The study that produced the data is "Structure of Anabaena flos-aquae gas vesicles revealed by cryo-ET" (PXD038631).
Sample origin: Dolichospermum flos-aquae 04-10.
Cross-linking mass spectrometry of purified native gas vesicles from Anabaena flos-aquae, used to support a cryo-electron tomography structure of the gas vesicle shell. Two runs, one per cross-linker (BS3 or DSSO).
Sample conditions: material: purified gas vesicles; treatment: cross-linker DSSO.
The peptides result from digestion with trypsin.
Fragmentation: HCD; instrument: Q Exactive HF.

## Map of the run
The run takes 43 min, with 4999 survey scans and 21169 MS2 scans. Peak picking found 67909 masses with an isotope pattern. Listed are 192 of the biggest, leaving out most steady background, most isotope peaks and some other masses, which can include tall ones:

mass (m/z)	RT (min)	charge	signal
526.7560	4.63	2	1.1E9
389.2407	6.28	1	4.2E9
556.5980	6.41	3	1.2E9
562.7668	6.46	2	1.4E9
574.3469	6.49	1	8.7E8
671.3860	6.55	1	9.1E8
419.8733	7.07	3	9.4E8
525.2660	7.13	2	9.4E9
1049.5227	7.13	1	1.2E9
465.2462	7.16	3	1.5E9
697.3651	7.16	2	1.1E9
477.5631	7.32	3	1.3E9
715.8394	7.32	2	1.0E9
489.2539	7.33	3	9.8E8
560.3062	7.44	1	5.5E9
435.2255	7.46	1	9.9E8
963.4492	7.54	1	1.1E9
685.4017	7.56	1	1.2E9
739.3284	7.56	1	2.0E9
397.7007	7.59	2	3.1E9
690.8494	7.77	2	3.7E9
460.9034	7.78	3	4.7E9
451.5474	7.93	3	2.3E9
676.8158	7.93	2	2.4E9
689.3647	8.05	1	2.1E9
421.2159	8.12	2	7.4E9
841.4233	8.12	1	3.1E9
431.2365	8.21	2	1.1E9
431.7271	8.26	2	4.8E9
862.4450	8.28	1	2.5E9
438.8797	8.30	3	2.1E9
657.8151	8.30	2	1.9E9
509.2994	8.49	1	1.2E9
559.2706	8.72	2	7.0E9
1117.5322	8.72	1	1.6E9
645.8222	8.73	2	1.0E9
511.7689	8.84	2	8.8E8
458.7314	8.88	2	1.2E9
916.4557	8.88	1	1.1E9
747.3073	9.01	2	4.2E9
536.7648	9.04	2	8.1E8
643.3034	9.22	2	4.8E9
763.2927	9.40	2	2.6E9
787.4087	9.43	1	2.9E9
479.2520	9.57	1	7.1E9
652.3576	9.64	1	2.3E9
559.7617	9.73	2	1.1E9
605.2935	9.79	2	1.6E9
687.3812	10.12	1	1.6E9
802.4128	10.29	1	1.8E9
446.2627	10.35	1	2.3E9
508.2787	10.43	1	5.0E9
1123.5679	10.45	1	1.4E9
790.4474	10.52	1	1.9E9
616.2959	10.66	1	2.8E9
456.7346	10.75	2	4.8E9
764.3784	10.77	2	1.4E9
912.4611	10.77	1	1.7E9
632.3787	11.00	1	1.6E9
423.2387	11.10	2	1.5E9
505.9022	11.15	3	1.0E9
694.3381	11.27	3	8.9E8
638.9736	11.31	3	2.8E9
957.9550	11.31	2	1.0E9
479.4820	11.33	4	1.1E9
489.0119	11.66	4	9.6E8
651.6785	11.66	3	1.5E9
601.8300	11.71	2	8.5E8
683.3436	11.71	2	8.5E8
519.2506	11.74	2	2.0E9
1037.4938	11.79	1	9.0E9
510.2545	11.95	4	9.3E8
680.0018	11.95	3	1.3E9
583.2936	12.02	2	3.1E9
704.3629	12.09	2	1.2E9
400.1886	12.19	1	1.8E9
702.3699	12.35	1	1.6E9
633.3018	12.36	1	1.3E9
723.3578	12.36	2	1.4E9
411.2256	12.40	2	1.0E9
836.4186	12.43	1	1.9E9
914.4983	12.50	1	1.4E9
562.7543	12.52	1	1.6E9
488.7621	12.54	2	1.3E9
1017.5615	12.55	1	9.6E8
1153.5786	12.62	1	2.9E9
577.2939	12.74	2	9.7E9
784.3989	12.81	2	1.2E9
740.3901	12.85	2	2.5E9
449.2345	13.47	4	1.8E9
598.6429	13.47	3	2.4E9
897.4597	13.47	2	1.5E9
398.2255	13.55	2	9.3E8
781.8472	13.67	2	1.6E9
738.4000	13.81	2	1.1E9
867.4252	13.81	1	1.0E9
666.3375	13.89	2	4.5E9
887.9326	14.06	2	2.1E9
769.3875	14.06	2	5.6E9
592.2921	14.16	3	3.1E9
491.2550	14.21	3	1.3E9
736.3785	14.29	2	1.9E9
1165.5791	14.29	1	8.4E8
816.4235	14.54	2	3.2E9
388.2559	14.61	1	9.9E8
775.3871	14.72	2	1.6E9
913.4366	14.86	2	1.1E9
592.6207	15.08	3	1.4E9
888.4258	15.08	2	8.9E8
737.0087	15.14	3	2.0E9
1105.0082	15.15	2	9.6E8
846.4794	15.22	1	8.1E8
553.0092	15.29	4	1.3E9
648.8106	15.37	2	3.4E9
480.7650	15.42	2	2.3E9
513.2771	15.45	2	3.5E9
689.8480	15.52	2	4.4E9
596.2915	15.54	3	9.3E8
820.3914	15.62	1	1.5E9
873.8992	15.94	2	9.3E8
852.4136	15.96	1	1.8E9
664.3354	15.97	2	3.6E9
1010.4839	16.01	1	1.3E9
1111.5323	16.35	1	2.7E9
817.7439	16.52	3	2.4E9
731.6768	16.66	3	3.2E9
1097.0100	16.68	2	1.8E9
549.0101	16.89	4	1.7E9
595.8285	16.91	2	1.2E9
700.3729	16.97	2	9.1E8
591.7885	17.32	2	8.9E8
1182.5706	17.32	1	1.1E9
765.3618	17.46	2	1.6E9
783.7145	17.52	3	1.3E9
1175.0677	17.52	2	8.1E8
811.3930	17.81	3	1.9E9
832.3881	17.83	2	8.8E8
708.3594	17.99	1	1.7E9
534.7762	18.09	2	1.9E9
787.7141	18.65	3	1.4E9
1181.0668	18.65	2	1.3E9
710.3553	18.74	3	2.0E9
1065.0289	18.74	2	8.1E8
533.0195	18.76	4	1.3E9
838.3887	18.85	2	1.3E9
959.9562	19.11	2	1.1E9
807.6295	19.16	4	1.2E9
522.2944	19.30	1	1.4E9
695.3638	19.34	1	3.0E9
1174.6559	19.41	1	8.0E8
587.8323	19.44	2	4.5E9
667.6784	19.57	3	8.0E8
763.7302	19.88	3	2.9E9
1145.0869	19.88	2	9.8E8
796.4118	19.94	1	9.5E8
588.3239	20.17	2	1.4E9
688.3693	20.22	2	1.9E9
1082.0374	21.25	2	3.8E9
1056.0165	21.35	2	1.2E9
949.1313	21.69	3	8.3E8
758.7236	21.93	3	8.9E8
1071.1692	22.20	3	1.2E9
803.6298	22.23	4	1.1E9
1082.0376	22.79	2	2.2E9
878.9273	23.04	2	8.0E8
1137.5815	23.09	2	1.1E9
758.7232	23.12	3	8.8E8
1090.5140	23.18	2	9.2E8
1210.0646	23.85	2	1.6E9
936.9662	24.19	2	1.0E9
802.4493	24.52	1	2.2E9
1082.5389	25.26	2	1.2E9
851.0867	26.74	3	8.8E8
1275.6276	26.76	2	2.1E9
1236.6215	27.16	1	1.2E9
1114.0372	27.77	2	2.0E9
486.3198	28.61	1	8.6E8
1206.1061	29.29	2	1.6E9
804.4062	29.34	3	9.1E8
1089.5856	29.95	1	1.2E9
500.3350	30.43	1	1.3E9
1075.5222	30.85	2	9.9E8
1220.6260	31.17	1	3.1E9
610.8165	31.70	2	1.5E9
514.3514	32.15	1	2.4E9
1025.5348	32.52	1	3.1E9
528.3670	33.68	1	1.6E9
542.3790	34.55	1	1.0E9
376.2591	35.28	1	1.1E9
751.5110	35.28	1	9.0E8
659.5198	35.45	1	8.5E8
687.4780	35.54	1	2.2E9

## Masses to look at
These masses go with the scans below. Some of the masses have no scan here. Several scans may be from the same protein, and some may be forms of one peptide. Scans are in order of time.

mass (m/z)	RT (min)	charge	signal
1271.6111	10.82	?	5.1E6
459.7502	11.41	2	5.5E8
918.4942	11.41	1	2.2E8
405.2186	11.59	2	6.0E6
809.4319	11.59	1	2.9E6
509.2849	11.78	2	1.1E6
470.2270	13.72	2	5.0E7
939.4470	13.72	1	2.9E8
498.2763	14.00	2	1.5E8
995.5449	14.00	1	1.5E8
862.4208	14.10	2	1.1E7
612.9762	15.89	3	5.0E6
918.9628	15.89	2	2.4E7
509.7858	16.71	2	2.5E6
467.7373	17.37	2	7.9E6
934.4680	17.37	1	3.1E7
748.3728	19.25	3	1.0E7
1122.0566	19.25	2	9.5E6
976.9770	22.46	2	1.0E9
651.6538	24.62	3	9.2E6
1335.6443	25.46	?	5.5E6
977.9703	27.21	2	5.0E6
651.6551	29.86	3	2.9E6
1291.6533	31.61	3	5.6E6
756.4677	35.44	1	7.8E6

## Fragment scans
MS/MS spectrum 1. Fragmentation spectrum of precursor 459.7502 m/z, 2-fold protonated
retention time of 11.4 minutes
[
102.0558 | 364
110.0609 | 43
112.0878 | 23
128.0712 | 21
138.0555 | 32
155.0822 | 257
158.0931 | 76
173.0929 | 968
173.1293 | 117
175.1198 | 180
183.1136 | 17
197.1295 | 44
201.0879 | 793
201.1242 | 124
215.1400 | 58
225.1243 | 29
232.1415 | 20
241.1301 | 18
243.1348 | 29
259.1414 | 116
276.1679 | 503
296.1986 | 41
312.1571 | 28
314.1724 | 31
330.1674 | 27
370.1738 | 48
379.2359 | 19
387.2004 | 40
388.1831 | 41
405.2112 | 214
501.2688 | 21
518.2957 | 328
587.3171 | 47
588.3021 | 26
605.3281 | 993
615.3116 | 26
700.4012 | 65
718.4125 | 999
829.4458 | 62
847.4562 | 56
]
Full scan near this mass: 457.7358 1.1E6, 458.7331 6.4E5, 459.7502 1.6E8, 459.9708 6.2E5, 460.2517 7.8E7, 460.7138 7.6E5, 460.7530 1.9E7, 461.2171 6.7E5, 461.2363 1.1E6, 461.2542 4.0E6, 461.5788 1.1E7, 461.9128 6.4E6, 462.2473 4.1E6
Annotated peaks: 175.12 = y1 +R | 276.17 = y2 +T | 405.21 = y3 +E | 518.30 = y4 +L | 605.33 = y5 +S | 718.41 = y6 +L | 847.46 = y7 +E | 201.09 = b2 +AE | 314.17 = b3 +L | 158.09 = y1-NH3 | 259.14 = y2-NH3 | 387.20 = y3-H2O | 388.18 = y3-NH3 | 501.27 = y4-NH3 | 587.32 = y5-H2O | 588.30 = y5-NH3 | 700.40 = y6-H2O | 829.45 = y7-H2O | 173.09 = a2 | 173.13 = internal LS-CO | 183.11 = internal LS-H2O | 201.12 = internal LS | 215.14 = internal EL-CO | 225.12 = internal EL-H2O | 243.13 = internal EL | 312.16 = internal ELS-H2O | 330.17 = internal ELS | 102.06 = imm E | 112.09 = imm R-NH3
Candidates, best first: {"AELSLETR": "confident"}
Protein: Gas vesicle protein GvpC (gvpC, A0ACC7S114)

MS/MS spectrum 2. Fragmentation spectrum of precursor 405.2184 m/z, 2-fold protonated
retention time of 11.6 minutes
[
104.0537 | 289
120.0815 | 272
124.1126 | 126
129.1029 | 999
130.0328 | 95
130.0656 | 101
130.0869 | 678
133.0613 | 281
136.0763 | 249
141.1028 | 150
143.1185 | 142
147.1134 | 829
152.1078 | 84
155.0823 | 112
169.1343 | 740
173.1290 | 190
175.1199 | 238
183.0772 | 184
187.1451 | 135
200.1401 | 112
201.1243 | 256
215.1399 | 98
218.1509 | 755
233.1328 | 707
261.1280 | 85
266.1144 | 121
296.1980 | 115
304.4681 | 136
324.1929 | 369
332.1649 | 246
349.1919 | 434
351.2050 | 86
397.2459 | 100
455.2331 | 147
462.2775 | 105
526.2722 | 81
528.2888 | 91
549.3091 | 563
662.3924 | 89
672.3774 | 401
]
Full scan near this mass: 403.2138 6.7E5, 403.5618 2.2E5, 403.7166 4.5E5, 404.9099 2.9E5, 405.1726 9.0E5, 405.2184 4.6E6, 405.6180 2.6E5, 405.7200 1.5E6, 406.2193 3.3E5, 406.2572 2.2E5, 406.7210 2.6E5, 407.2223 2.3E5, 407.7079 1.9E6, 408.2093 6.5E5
Annotated peaks: 147.11 = y1 +K | 218.15 = y2 +A | 349.19 = y3 +M | 462.28 = y4 +L | 549.31 = y5 +S | 662.39 = y6 +I | 261.13 = b2 +M(ox)I | 129.10 = y1-H2O | 130.09 = y1-NH3 | 200.14 = y2-H2O | 201.12 = y2-NH3 | 332.16 = y3-NH3 | 397.25 = b4-CH4SO | 528.29 = b5-CH4SO | 233.13 = a2 | 104.05 = imm M
Candidates, best first: {"M(ox)ISLMAK": "confident"}
Protein: Gas vesicle protein GvpC (gvpC, A0ACC7S114)

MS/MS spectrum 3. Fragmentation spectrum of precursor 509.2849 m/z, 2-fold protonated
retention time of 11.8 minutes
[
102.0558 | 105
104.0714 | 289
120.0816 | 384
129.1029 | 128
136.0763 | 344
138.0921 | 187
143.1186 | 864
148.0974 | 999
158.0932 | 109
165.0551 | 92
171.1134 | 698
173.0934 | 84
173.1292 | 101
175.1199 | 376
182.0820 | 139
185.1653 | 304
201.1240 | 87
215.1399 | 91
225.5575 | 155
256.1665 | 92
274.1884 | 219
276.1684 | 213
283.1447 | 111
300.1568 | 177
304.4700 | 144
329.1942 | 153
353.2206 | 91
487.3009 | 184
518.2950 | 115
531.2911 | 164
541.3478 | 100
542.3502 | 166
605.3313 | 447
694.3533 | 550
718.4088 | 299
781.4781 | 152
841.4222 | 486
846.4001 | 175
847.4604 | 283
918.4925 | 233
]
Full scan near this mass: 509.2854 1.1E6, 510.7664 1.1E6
Compared with scan 1, the neutral mass is about 99.07 Da heavier. Shared peaks include scan 1's y1, y2, y4, y5, y6 and y7. Moved by the same mass: scan 1's b2 to 300.16 (b3 here).
Annotated peaks: 175.12 = y1 +R | 276.17 = y2 +T | 518.30 = y4 +LE | 605.33 = y5 +S | 718.41 = y6 +L | 847.46 = y7 +E | 918.49 = y8 +A | 171.11 = b2 +VA | 300.16 = b3 +E | 158.09 = y1-NH3 | 143.12 = a2 | 102.06 = imm E
Candidates, best first: {"VAELSLETR": "confident"}
Protein: Gas vesicle protein GvpC (gvpC, A0ACC7S114)

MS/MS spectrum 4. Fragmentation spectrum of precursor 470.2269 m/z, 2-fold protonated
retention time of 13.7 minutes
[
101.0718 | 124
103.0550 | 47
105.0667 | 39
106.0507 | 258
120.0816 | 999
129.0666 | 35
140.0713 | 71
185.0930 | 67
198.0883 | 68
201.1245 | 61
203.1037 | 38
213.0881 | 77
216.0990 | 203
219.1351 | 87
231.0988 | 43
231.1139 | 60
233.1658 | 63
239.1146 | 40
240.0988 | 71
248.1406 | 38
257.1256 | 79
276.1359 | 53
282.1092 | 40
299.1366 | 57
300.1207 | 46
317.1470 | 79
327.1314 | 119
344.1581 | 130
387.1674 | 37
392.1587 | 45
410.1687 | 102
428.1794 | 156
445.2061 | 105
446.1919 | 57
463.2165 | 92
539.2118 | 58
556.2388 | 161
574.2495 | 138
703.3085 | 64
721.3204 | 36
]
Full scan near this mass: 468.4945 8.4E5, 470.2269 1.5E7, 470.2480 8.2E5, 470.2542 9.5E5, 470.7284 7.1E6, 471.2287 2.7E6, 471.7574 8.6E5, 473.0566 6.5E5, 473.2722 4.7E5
Annotated peaks: 106.05 = y1 +S | 219.14 = y2 +L | 231.10 = b2 +ET | 446.19 = b4 +SQ | 574.25 = b5 +Q | 721.32 = b6 +F | 201.12 = y2-H2O | 213.09 = b2-H2O | 300.12 = b3-H2O | 428.18 = b4-H2O | 556.24 = b5-H2O | 703.31 = b6-H2O | 203.10 = a2 | 198.09 = internal SQ-H2O | 216.10 = internal SQ | 248.14 = internal QF-CO | 257.13 = internal QQ | 276.14 = internal QF | 299.14 = internal TSQ-H2O | 317.15 = internal TSQ | 344.16 = internal SQQ | 445.21 = internal TSQQ | 101.07 = imm Q | 120.08 = imm F
Candidates, best first: {"ETSQQFLS": "confident"}
Protein: Gas vesicle protein GvpC (gvpC, A0ACC7S114)

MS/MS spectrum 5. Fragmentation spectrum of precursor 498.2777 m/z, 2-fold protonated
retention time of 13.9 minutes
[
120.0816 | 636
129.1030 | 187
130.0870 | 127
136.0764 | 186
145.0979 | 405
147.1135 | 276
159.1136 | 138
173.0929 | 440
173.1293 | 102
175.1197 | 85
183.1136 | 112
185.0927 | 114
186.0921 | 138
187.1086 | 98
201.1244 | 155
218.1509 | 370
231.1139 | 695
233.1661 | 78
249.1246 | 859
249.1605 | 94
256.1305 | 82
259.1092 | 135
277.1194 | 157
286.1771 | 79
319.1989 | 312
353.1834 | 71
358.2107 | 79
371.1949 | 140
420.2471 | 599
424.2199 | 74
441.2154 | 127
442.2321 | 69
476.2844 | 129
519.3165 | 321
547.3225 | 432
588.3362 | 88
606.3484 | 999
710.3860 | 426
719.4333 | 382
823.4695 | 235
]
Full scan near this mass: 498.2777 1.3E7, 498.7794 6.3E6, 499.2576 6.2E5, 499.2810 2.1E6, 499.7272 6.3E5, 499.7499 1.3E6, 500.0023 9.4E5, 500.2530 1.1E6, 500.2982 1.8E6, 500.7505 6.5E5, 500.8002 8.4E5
Annotated peaks: 147.11 = y1 +K | 218.15 = y2 +A | 319.20 = y3 +T | 420.25 = y4 +T | 519.32 = y5 +V | 606.35 = y6 +S | 719.43 = y7 +L | 277.12 = b2 +EF | 129.10 = y1-H2O | 130.09 = y1-NH3 | 201.12 = y2-NH3 | 588.34 = y6-H2O | 259.11 = b2-H2O | 249.12 = a2 | 145.10 = internal TA-CO | 159.11 = internal SV-CO | 173.09 = internal TA | 187.11 = internal SV | 120.08 = imm F
Candidates, best first: {"EFLSVTTAK": "confident"}
Protein: Gas vesicle protein GvpC (gvpC, A0ACC7S114)

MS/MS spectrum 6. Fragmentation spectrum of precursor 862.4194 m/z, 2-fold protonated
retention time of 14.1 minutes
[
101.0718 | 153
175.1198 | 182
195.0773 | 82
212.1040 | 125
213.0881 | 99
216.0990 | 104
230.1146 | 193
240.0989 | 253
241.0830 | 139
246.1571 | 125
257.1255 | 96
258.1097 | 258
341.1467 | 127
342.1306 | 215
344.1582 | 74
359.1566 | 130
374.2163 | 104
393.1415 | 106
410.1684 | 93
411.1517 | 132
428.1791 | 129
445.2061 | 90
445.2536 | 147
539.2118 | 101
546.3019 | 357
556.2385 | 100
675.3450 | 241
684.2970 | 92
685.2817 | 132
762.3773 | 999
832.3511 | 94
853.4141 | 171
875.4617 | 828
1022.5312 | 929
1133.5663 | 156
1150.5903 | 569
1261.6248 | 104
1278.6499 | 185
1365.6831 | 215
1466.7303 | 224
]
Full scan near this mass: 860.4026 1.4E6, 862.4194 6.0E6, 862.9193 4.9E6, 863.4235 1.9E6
Annotated peaks: 175.12 = y1 +R | 246.16 = y2 +A | 374.22 = y3 +Q | 445.25 = y4 +A | 546.30 = y5 +T | 675.35 = y6 +E | 762.38 = y7 +S | 875.46 = y8 +L | 1022.53 = y9 +F | 1150.59 = y10 +Q | 1278.65 = y11 +Q | 1365.68 = y12 +S | 1466.73 = y13 +T | 258.11 = b2 +QE | 359.16 = b3 +T | 1133.57 = y10-NH3 | 1261.62 = y11-NH3 | 240.10 = b2-H2O | 241.08 = b2-NH3 | 341.15 = b3-H2O | 342.13 = b3-NH3 | 428.18 = b4-H2O | 556.24 = b5-H2O | 684.30 = b6-H2O | 685.28 = b6-NH3 | 832.35 = b7-NH3 | 101.07 = a1 | 230.11 = a2 | 853.41 = precursor-H2O²⁺ | 216.10 = internal SQ | 257.13 = internal QQ | 344.16 = internal SQQ | 445.21 = internal TSQQ
Candidates, best first: {"QETSQQFLSETAQAR": "confident"}
Protein: Gas vesicle protein GvpC (gvpC, A0ACC7S114)

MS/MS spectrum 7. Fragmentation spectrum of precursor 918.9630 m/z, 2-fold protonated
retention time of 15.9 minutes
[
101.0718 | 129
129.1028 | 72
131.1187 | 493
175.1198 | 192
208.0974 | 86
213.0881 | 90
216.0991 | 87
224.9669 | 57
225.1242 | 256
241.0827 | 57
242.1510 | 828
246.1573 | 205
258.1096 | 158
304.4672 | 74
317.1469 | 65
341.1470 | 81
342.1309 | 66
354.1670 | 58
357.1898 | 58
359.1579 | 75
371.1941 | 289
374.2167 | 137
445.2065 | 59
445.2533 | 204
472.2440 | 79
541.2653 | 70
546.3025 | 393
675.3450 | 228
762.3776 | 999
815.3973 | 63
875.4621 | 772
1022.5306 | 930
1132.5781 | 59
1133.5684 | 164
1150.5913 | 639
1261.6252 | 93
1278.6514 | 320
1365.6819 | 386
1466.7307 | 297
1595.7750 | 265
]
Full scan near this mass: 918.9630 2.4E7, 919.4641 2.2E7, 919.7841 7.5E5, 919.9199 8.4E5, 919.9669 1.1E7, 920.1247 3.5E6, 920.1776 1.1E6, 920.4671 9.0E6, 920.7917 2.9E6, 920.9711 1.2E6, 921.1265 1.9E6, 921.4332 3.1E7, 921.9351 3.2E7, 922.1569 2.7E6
Compared with scan 6, this peptide measures about 113.09 Da heavier. Shared peaks include that scan's y6, y7, y8, y9, y10, y11, y12 and y13. Moved by the same mass: that scan's b2 to 371.19 (b3 here), b3 to 472.24 (b4 here).
Annotated peaks: 175.12 = y1 +R | 246.16 = y2 +A | 374.22 = y3 +Q | 445.25 = y4 +A | 546.30 = y5 +T | 675.35 = y6 +E | 762.38 = y7 +S | 875.46 = y8 +L | 1022.53 = y9 +F | 1150.59 = y10 +Q | 1278.65 = y11 +Q | 1365.68 = y12 +S | 1466.73 = y13 +T | 1595.78 = y14 +E | 242.15 = b2 +LQ | 371.19 = b3 +E | 472.24 = b4 +T | 815.40 = b7 +SQQ | 357.19 = y3-NH3 | 1132.58 = y10-H2O | 1133.57 = y10-NH3 | 1261.63 = y11-NH3 | 225.12 = b2-NH3 | 354.17 = b3-NH3 | 541.27 = b5-H2O | 216.10 = internal SQ | 258.11 = internal QE | 317.15 = internal TSQ | 341.15 = internal QET-H2O | 359.16 = internal QET | 445.21 = internal TSQQ | 101.07 = imm Q
Candidates, best first: {"LQETSQQFLSETAQAR": "confident"}
Protein: Gas vesicle protein GvpC (gvpC, A0ACC7S114)

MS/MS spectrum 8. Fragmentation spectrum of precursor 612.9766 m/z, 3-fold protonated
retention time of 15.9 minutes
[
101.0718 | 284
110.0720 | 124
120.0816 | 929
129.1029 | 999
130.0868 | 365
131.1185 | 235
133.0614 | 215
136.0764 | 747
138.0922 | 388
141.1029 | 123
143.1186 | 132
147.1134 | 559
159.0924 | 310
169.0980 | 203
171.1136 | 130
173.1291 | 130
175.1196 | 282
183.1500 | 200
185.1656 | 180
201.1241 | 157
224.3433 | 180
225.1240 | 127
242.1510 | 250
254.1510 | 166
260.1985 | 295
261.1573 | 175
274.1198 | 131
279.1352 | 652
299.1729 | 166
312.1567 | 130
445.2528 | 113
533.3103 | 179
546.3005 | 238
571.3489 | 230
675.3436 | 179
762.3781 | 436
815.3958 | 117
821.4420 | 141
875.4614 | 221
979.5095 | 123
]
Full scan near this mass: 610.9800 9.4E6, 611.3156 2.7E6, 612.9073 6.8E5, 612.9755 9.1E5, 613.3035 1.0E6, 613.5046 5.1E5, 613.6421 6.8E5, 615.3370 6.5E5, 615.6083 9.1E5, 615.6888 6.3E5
Same neutral mass as scan 7, in a different charge state and at about the same time. Recurring here: scan 7's b2, b7, y1, y4, y5, y6, y7 and y8.
Annotated peaks: 175.12 = y1 +R | 445.25 = y4 +AQA | 546.30 = y5 +T | 675.34 = y6 +E | 762.38 = y7 +S | 875.46 = y8 +L | 242.15 = b2 +LQ | 815.40 = b7 | 225.12 = b2-NH3 | 101.07 = imm Q | 120.08 = imm F
Candidates, best first: {"LQETSQQFLSETAQAR": "confident"}
Protein: Gas vesicle protein GvpC (gvpC, A0ACC7S114)

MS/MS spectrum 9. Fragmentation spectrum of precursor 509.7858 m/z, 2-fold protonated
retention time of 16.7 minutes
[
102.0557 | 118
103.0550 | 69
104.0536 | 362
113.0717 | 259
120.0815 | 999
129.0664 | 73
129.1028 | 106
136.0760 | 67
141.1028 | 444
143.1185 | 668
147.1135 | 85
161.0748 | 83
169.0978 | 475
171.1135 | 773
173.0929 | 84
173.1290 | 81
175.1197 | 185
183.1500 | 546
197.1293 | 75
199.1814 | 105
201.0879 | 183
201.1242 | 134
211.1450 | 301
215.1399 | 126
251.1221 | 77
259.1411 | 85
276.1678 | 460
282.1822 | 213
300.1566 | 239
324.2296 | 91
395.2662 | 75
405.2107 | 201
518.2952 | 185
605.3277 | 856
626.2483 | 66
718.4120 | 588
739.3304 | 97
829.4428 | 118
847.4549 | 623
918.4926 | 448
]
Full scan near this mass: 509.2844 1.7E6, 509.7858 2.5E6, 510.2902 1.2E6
Annotated peaks: 175.12 = y1 +R | 276.17 = y2 +T | 405.21 = y3 +E | 518.30 = y4 +L | 605.33 = y5 +S | 718.41 = y6 +L | 847.45 = y7 +E | 918.49 = y8 +A | 171.11 = b2 +VA | 300.16 = b3 +E | 259.14 = y2-NH3 | 829.44 = y7-H2O | 143.12 = a2 | 173.09 = internal AE-CO | 173.13 = internal LS-CO | 201.09 = internal AE | 201.12 = internal LS | 102.06 = imm E
Candidates, best first: {"VAELSLETR as its M+1 isotope": "confident"}
Protein: Gas vesicle protein GvpC (gvpC, A0ACC7S114)

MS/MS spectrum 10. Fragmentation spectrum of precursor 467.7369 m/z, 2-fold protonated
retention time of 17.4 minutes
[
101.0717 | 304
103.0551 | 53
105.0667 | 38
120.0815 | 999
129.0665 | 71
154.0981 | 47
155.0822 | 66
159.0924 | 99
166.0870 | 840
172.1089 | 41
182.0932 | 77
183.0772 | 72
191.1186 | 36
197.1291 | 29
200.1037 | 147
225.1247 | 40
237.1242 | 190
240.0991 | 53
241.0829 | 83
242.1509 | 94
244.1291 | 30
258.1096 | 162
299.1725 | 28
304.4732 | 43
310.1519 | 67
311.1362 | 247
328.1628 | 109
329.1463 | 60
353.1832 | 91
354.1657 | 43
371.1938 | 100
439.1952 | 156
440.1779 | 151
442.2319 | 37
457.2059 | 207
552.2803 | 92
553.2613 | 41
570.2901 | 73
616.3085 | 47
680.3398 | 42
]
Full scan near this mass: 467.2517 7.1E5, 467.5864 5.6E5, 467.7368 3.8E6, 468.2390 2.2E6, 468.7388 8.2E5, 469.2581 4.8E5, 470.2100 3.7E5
Annotated peaks: 166.09 = y1 +F | 237.12 = y2 +A | 200.10 = b2 +QA | 328.16 = b3 +Q | 457.21 = b4 +E | 570.29 = b5 +L | 182.09 = b2-H2O | 183.08 = b2-NH3 | 310.15 = b3-H2O | 311.14 = b3-NH3 | 439.20 = b4-H2O | 440.18 = b4-NH3 | 552.28 = b5-H2O | 553.26 = b5-NH3 | 680.34 = b6-H2O | 101.07 = a1 | 172.11 = a2 | 240.10 = internal QE-H2O | 242.15 = internal LQ | 258.11 = internal QE | 329.15 = internal AQE | 353.18 = internal QEL-H2O | 371.19 = internal QEL | 442.23 = internal AQEL | 120.08 = imm F
Candidates, best first: {"QAQELQAF": "confident"}
Protein: Gas vesicle protein GvpC (gvpC, A0ACC7S114)

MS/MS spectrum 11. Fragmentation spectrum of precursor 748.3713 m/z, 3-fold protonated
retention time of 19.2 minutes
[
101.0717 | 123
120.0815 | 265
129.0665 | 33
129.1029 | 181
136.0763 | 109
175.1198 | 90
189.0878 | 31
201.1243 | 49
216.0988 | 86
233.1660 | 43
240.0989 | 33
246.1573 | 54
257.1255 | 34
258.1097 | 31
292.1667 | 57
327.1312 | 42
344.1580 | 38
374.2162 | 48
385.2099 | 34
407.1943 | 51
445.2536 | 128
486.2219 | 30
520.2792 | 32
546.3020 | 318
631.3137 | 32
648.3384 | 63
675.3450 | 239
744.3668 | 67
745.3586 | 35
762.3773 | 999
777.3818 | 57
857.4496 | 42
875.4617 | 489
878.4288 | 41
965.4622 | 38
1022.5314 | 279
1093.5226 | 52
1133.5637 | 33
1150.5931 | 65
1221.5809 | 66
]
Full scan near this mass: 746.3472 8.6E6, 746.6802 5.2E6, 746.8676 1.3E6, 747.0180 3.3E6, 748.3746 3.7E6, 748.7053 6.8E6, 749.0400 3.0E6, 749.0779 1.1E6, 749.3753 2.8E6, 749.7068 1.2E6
Compared with scan 7, the neutral mass is about 406.18 Da heavier. The peaks in common include that scan's y3, y4, y5, y6, y7, y8, y9 and y10. Moved by the same mass: that scan's b2 to 648.34 (b5 here), b3 to 777.38 (b6 here), b4 to 878.43 (b7 here), b7 to 1221.58 (b10 here).
Annotated peaks: 175.12 = y1 +R | 246.16 = y2 +A | 374.22 = y3 +Q | 445.25 = y4 +A | 546.30 = y5 +T | 675.35 = y6 +E | 762.38 = y7 +S | 875.46 = y8 +L | 1022.53 = y9 +F | 1150.59 = y10 +Q | 292.17 = b2 +YK | 407.19 = b3 +D | 520.28 = b4 +L | 648.34 = b5 +Q | 777.38 = b6 +E | 878.43 = b7 +T | 965.46 = b8 +S | 1093.52 = b9 +Q | 1221.58 = b10 +Q | 744.37 = y7-H2O | 857.45 = y8-H2O | 1133.56 = y10-NH3 | 631.31 = b5-NH3 | 189.09 = internal TS | 201.12 = internal LS | 216.10 = internal SQ | 240.10 = internal QE-H2O | 257.13 = internal QQ | 258.11 = internal QE | 344.16 = internal SQQ | 486.22 = internal DLQE | 101.07 = imm Q | 120.08 = imm F | 136.08 = imm Y
Candidates, best first: {"YKDLQETSQQFLSETAQAR": "confident"}
Protein: Gas vesicle protein GvpC (gvpC, A0ACC7S114)

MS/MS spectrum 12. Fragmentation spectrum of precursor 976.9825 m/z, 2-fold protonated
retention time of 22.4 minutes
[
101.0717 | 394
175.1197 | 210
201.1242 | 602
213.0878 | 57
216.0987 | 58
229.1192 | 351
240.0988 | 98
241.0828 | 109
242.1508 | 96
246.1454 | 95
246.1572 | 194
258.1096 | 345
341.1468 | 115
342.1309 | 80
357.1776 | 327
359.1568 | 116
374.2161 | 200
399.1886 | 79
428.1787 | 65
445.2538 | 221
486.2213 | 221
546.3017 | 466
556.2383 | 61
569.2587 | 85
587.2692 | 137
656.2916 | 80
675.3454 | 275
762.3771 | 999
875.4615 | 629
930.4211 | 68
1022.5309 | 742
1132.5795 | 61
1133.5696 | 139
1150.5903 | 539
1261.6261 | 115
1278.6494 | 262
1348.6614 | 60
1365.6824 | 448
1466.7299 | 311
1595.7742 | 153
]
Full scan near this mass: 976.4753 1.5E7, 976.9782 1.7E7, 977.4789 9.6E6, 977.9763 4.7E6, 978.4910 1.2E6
Annotated peaks: 175.12 = y1 +R | 246.16 = y2 +A | 374.22 = y3 +Q | 445.25 = y4 +A | 546.30 = y5 +T | 675.35 = y6 +E | 762.38 = y7 +S | 875.46 = y8 +L | 1022.53 = y9 +F | 1150.59 = y10 +Q | 1278.65 = y11 +Q | 1365.68 = y12 +S | 1466.73 = y13 +T | 1595.77 = y14 +E | 229.12 = b2 +DL | 357.18 = b3 +Q | 486.22 = b4 +E | 587.27 = b5 +T | 930.42 = b8 +SQQ | 1132.58 = y10-H2O | 1133.57 = y10-NH3 | 1261.63 = y11-NH3 | 1348.66 = y12-NH3 | 569.26 = b5-H2O | 656.29 = b6-H2O | 201.12 = a2 | 216.10 = internal SQ | 240.10 = internal QE-H2O | 242.15 = internal LQ | 258.11 = internal QE | 341.15 = internal QET-H2O | 359.16 = internal QET | 101.07 = imm Q
Candidates, best first: {"DLQETSQQFLSETAQAR as its M+1 isotope": "fairly confident"}
Protein: Gas vesicle protein GvpC (gvpC, A0ACC7S114)

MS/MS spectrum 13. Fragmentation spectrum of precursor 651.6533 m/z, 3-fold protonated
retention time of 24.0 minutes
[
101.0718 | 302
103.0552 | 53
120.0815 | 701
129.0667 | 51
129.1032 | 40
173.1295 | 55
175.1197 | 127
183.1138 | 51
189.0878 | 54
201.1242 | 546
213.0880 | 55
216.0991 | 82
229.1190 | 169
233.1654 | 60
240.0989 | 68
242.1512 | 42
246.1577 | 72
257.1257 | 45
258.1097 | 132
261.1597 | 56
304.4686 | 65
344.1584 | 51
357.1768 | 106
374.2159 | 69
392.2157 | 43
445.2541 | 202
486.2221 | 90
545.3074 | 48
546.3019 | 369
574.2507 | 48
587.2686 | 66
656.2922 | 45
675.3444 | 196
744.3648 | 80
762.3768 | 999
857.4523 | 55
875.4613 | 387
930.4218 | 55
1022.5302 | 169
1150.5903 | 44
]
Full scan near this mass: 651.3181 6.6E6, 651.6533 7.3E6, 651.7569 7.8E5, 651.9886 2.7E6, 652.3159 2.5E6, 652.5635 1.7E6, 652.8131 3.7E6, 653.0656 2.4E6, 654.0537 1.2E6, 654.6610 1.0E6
Annotated peaks: 175.12 = y1 +R | 246.16 = y2 +A | 374.22 = y3 +Q | 445.25 = y4 +A | 546.30 = y5 +T | 675.34 = y6 +E | 762.38 = y7 +S | 875.46 = y8 +L | 1022.53 = y9 +F | 1150.59 = y10 +Q | 229.12 = b2 +DL | 357.18 = b3 +Q | 486.22 = b4 +E | 587.27 = b5 +T | 930.42 = b8 +SQQ | 744.36 = y7-H2O | 857.45 = y8-H2O | 656.29 = b6-H2O | 201.12 = a2 | 189.09 = internal TS | 216.10 = internal SQ | 233.17 = internal FL-CO | 240.10 = internal QE-H2O | 242.15 = internal LQ | 257.13 = internal QQ | 258.11 = internal QE | 261.16 = internal FL | 344.16 = internal SQQ | 101.07 = imm Q | 120.08 = imm F
Candidates, best first: {"DLQETSQQFLSETAQAR as its M+1 isotope": "confident"}
Protein: Gas vesicle protein GvpC (gvpC, A0ACC7S114)

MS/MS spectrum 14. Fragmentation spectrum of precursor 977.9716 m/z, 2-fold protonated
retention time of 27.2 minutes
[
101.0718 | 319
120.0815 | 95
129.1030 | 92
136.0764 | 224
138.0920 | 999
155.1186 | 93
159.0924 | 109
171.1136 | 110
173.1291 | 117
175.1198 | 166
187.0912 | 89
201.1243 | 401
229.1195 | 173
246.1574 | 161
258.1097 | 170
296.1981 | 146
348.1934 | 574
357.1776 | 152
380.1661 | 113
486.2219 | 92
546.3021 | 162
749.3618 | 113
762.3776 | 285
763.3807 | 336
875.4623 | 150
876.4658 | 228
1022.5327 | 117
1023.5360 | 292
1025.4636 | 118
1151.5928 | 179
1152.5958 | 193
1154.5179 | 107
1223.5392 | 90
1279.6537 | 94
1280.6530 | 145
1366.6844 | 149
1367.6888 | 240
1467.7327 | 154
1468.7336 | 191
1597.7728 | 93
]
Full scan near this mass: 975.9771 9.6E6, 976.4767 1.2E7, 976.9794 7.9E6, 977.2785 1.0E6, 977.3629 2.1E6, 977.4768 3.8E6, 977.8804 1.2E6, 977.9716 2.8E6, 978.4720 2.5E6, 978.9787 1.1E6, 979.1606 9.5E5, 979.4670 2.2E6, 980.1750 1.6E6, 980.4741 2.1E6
Annotated peaks: 175.12 = y1 +R | 246.16 = y2 +A | 546.30 = y5 +TAQ | 762.38 = y7 +SE | 875.46 = y8 +L | 1022.53 = y9 +F | 229.12 = b2 +DL | 357.18 = b3 +Q | 486.22 = b4 +E | 201.12 = a2 | 348.19 = internal FLS | 101.07 = imm Q | 120.08 = imm F | 763.38 = y7 iso1 | 876.47 = y8 iso1 | 1023.54 = y9 iso1
Candidates, best first: {"DLQETSQQ(deam)FLSETAQAR as its M+2 isotope": "leaning", "DLQETSQ(deam)QFLSETAQAR as its M+2 isotope": "doubtful"}
Protein: Gas vesicle protein GvpC (gvpC, A0ACC7S114)

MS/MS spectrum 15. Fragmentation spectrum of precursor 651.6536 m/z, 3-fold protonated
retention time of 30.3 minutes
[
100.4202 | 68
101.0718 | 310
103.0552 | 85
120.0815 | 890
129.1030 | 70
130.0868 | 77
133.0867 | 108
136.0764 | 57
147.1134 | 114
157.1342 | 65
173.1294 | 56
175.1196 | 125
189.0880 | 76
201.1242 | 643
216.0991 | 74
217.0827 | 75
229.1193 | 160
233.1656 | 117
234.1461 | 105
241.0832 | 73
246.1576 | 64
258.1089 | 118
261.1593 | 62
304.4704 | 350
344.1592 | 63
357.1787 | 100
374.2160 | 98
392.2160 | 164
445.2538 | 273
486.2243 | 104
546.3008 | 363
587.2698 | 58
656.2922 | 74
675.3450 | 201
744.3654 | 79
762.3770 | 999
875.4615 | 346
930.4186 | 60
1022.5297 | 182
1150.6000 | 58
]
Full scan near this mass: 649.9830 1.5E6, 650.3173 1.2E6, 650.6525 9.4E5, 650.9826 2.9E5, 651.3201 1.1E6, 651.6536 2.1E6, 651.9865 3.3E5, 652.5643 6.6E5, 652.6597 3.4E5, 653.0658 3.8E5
Annotated peaks: 175.12 = y1 +R | 246.16 = y2 +A | 374.22 = y3 +Q | 445.25 = y4 +A | 546.30 = y5 +T | 675.35 = y6 +E | 762.38 = y7 +S | 875.46 = y8 +L | 1022.53 = y9 +F | 1150.60 = y10 +Q | 229.12 = b2 +DL | 357.18 = b3 +Q | 486.22 = b4 +E | 587.27 = b5 +T | 930.42 = b8 +SQQ | 744.37 = y7-H2O | 656.29 = b6-H2O | 201.12 = a2 | 189.09 = internal TS | 216.10 = internal SQ | 217.08 = internal SE | 233.17 = internal FL-CO | 258.11 = internal QE | 261.16 = internal FL | 344.16 = internal SQQ | 101.07 = imm Q | 120.08 = imm F
Candidates, best first: {"DLQETSQQFLSETAQAR as its M+1 isotope": "confident"}
Protein: Gas vesicle protein GvpC (gvpC, A0ACC7S114)

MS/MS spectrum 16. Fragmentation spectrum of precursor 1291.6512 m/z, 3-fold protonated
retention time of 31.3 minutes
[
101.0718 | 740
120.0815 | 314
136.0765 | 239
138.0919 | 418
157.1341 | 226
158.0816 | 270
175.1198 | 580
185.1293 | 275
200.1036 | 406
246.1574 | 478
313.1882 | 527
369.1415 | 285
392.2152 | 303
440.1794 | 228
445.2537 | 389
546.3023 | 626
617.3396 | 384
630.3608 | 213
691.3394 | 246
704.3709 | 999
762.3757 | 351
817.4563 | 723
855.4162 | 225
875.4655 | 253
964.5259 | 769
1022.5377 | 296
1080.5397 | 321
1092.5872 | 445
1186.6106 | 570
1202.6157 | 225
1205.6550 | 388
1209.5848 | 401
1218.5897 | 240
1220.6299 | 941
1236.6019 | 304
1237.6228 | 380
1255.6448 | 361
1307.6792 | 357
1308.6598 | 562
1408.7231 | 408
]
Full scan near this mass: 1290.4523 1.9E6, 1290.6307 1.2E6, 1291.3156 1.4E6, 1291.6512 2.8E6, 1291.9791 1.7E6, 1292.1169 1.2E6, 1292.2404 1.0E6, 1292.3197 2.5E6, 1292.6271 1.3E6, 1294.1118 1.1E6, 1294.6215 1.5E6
Annotated peaks: 175.12 = y1 +R | 246.16 = y2 +A | 445.25 = y4 +AQ | 546.30 = y5 +T | 762.38 = y7 +SE | 875.47 = y8 +L | 1022.54 = y9 +F | 369.14 = b3-NH3 | 440.18 = b4-NH3 | 101.07 = a1 | 313.19 = internal LQA | 120.08 = imm F | 136.08 = imm Y
Candidates, best first: {"QEQAEKQAQELQAFYKDLQETSQQFLSETAQAR as its M+1 isotope": "tentative"}
Protein: Gas vesicle protein GvpC (gvpC, A0ACC7S114), if the peptide is right

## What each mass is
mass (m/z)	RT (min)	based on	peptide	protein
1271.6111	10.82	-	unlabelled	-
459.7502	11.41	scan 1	AELSLETR	gvpC
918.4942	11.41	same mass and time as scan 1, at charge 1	AELSLETR	gvpC
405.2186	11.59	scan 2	M(ox)ISLMAK	gvpC
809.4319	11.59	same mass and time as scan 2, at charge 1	M(ox)ISLMAK	gvpC
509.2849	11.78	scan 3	VAELSLETR	gvpC
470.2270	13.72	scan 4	ETSQQFLS	gvpC
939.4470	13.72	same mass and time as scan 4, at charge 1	ETSQQFLS	gvpC
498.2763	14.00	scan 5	EFLSVTTAK	gvpC
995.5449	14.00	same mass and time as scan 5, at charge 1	EFLSVTTAK	gvpC
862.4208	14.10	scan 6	QETSQQFLSETAQAR	gvpC
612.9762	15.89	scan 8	LQETSQQFLSETAQAR	gvpC
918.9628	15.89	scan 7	LQETSQQFLSETAQAR	gvpC
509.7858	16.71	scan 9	VAELSLETR as its M+1 isotope	gvpC
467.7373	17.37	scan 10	QAQELQAF	gvpC
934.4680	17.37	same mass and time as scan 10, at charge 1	QAQELQAF	gvpC
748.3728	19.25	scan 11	YKDLQETSQQFLSETAQAR	gvpC
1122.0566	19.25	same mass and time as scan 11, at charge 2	YKDLQETSQQFLSETAQAR	gvpC
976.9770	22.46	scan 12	DLQETSQQFLSETAQAR as its M+1 isotope	gvpC
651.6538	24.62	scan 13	DLQETSQQFLSETAQAR as its M+1 isotope	gvpC
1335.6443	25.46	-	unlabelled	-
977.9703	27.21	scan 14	DLQETSQQ(deam)FLSETAQAR as its M+2 isotope (uncertain)	gvpC
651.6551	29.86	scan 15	DLQETSQQFLSETAQAR as its M+1 isotope	gvpC
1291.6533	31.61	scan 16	QEQAEKQAQELQAFYKDLQETSQQFLSETAQAR as its M+1 isotope (only a guess)	gvpC, if the peptide is right
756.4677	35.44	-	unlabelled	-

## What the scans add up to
- Scans 1, 2, 3, 4, 5, 6, 7, 8, 9, 10, 11, 12, 13, 14 and 15: 10 peptides of Gas vesicle protein GvpC (gvpC, A0ACC7S114). These scans cover residues 1-7, 19-36 and 44-70 of its 193 residues. Scan 16 may belong here too.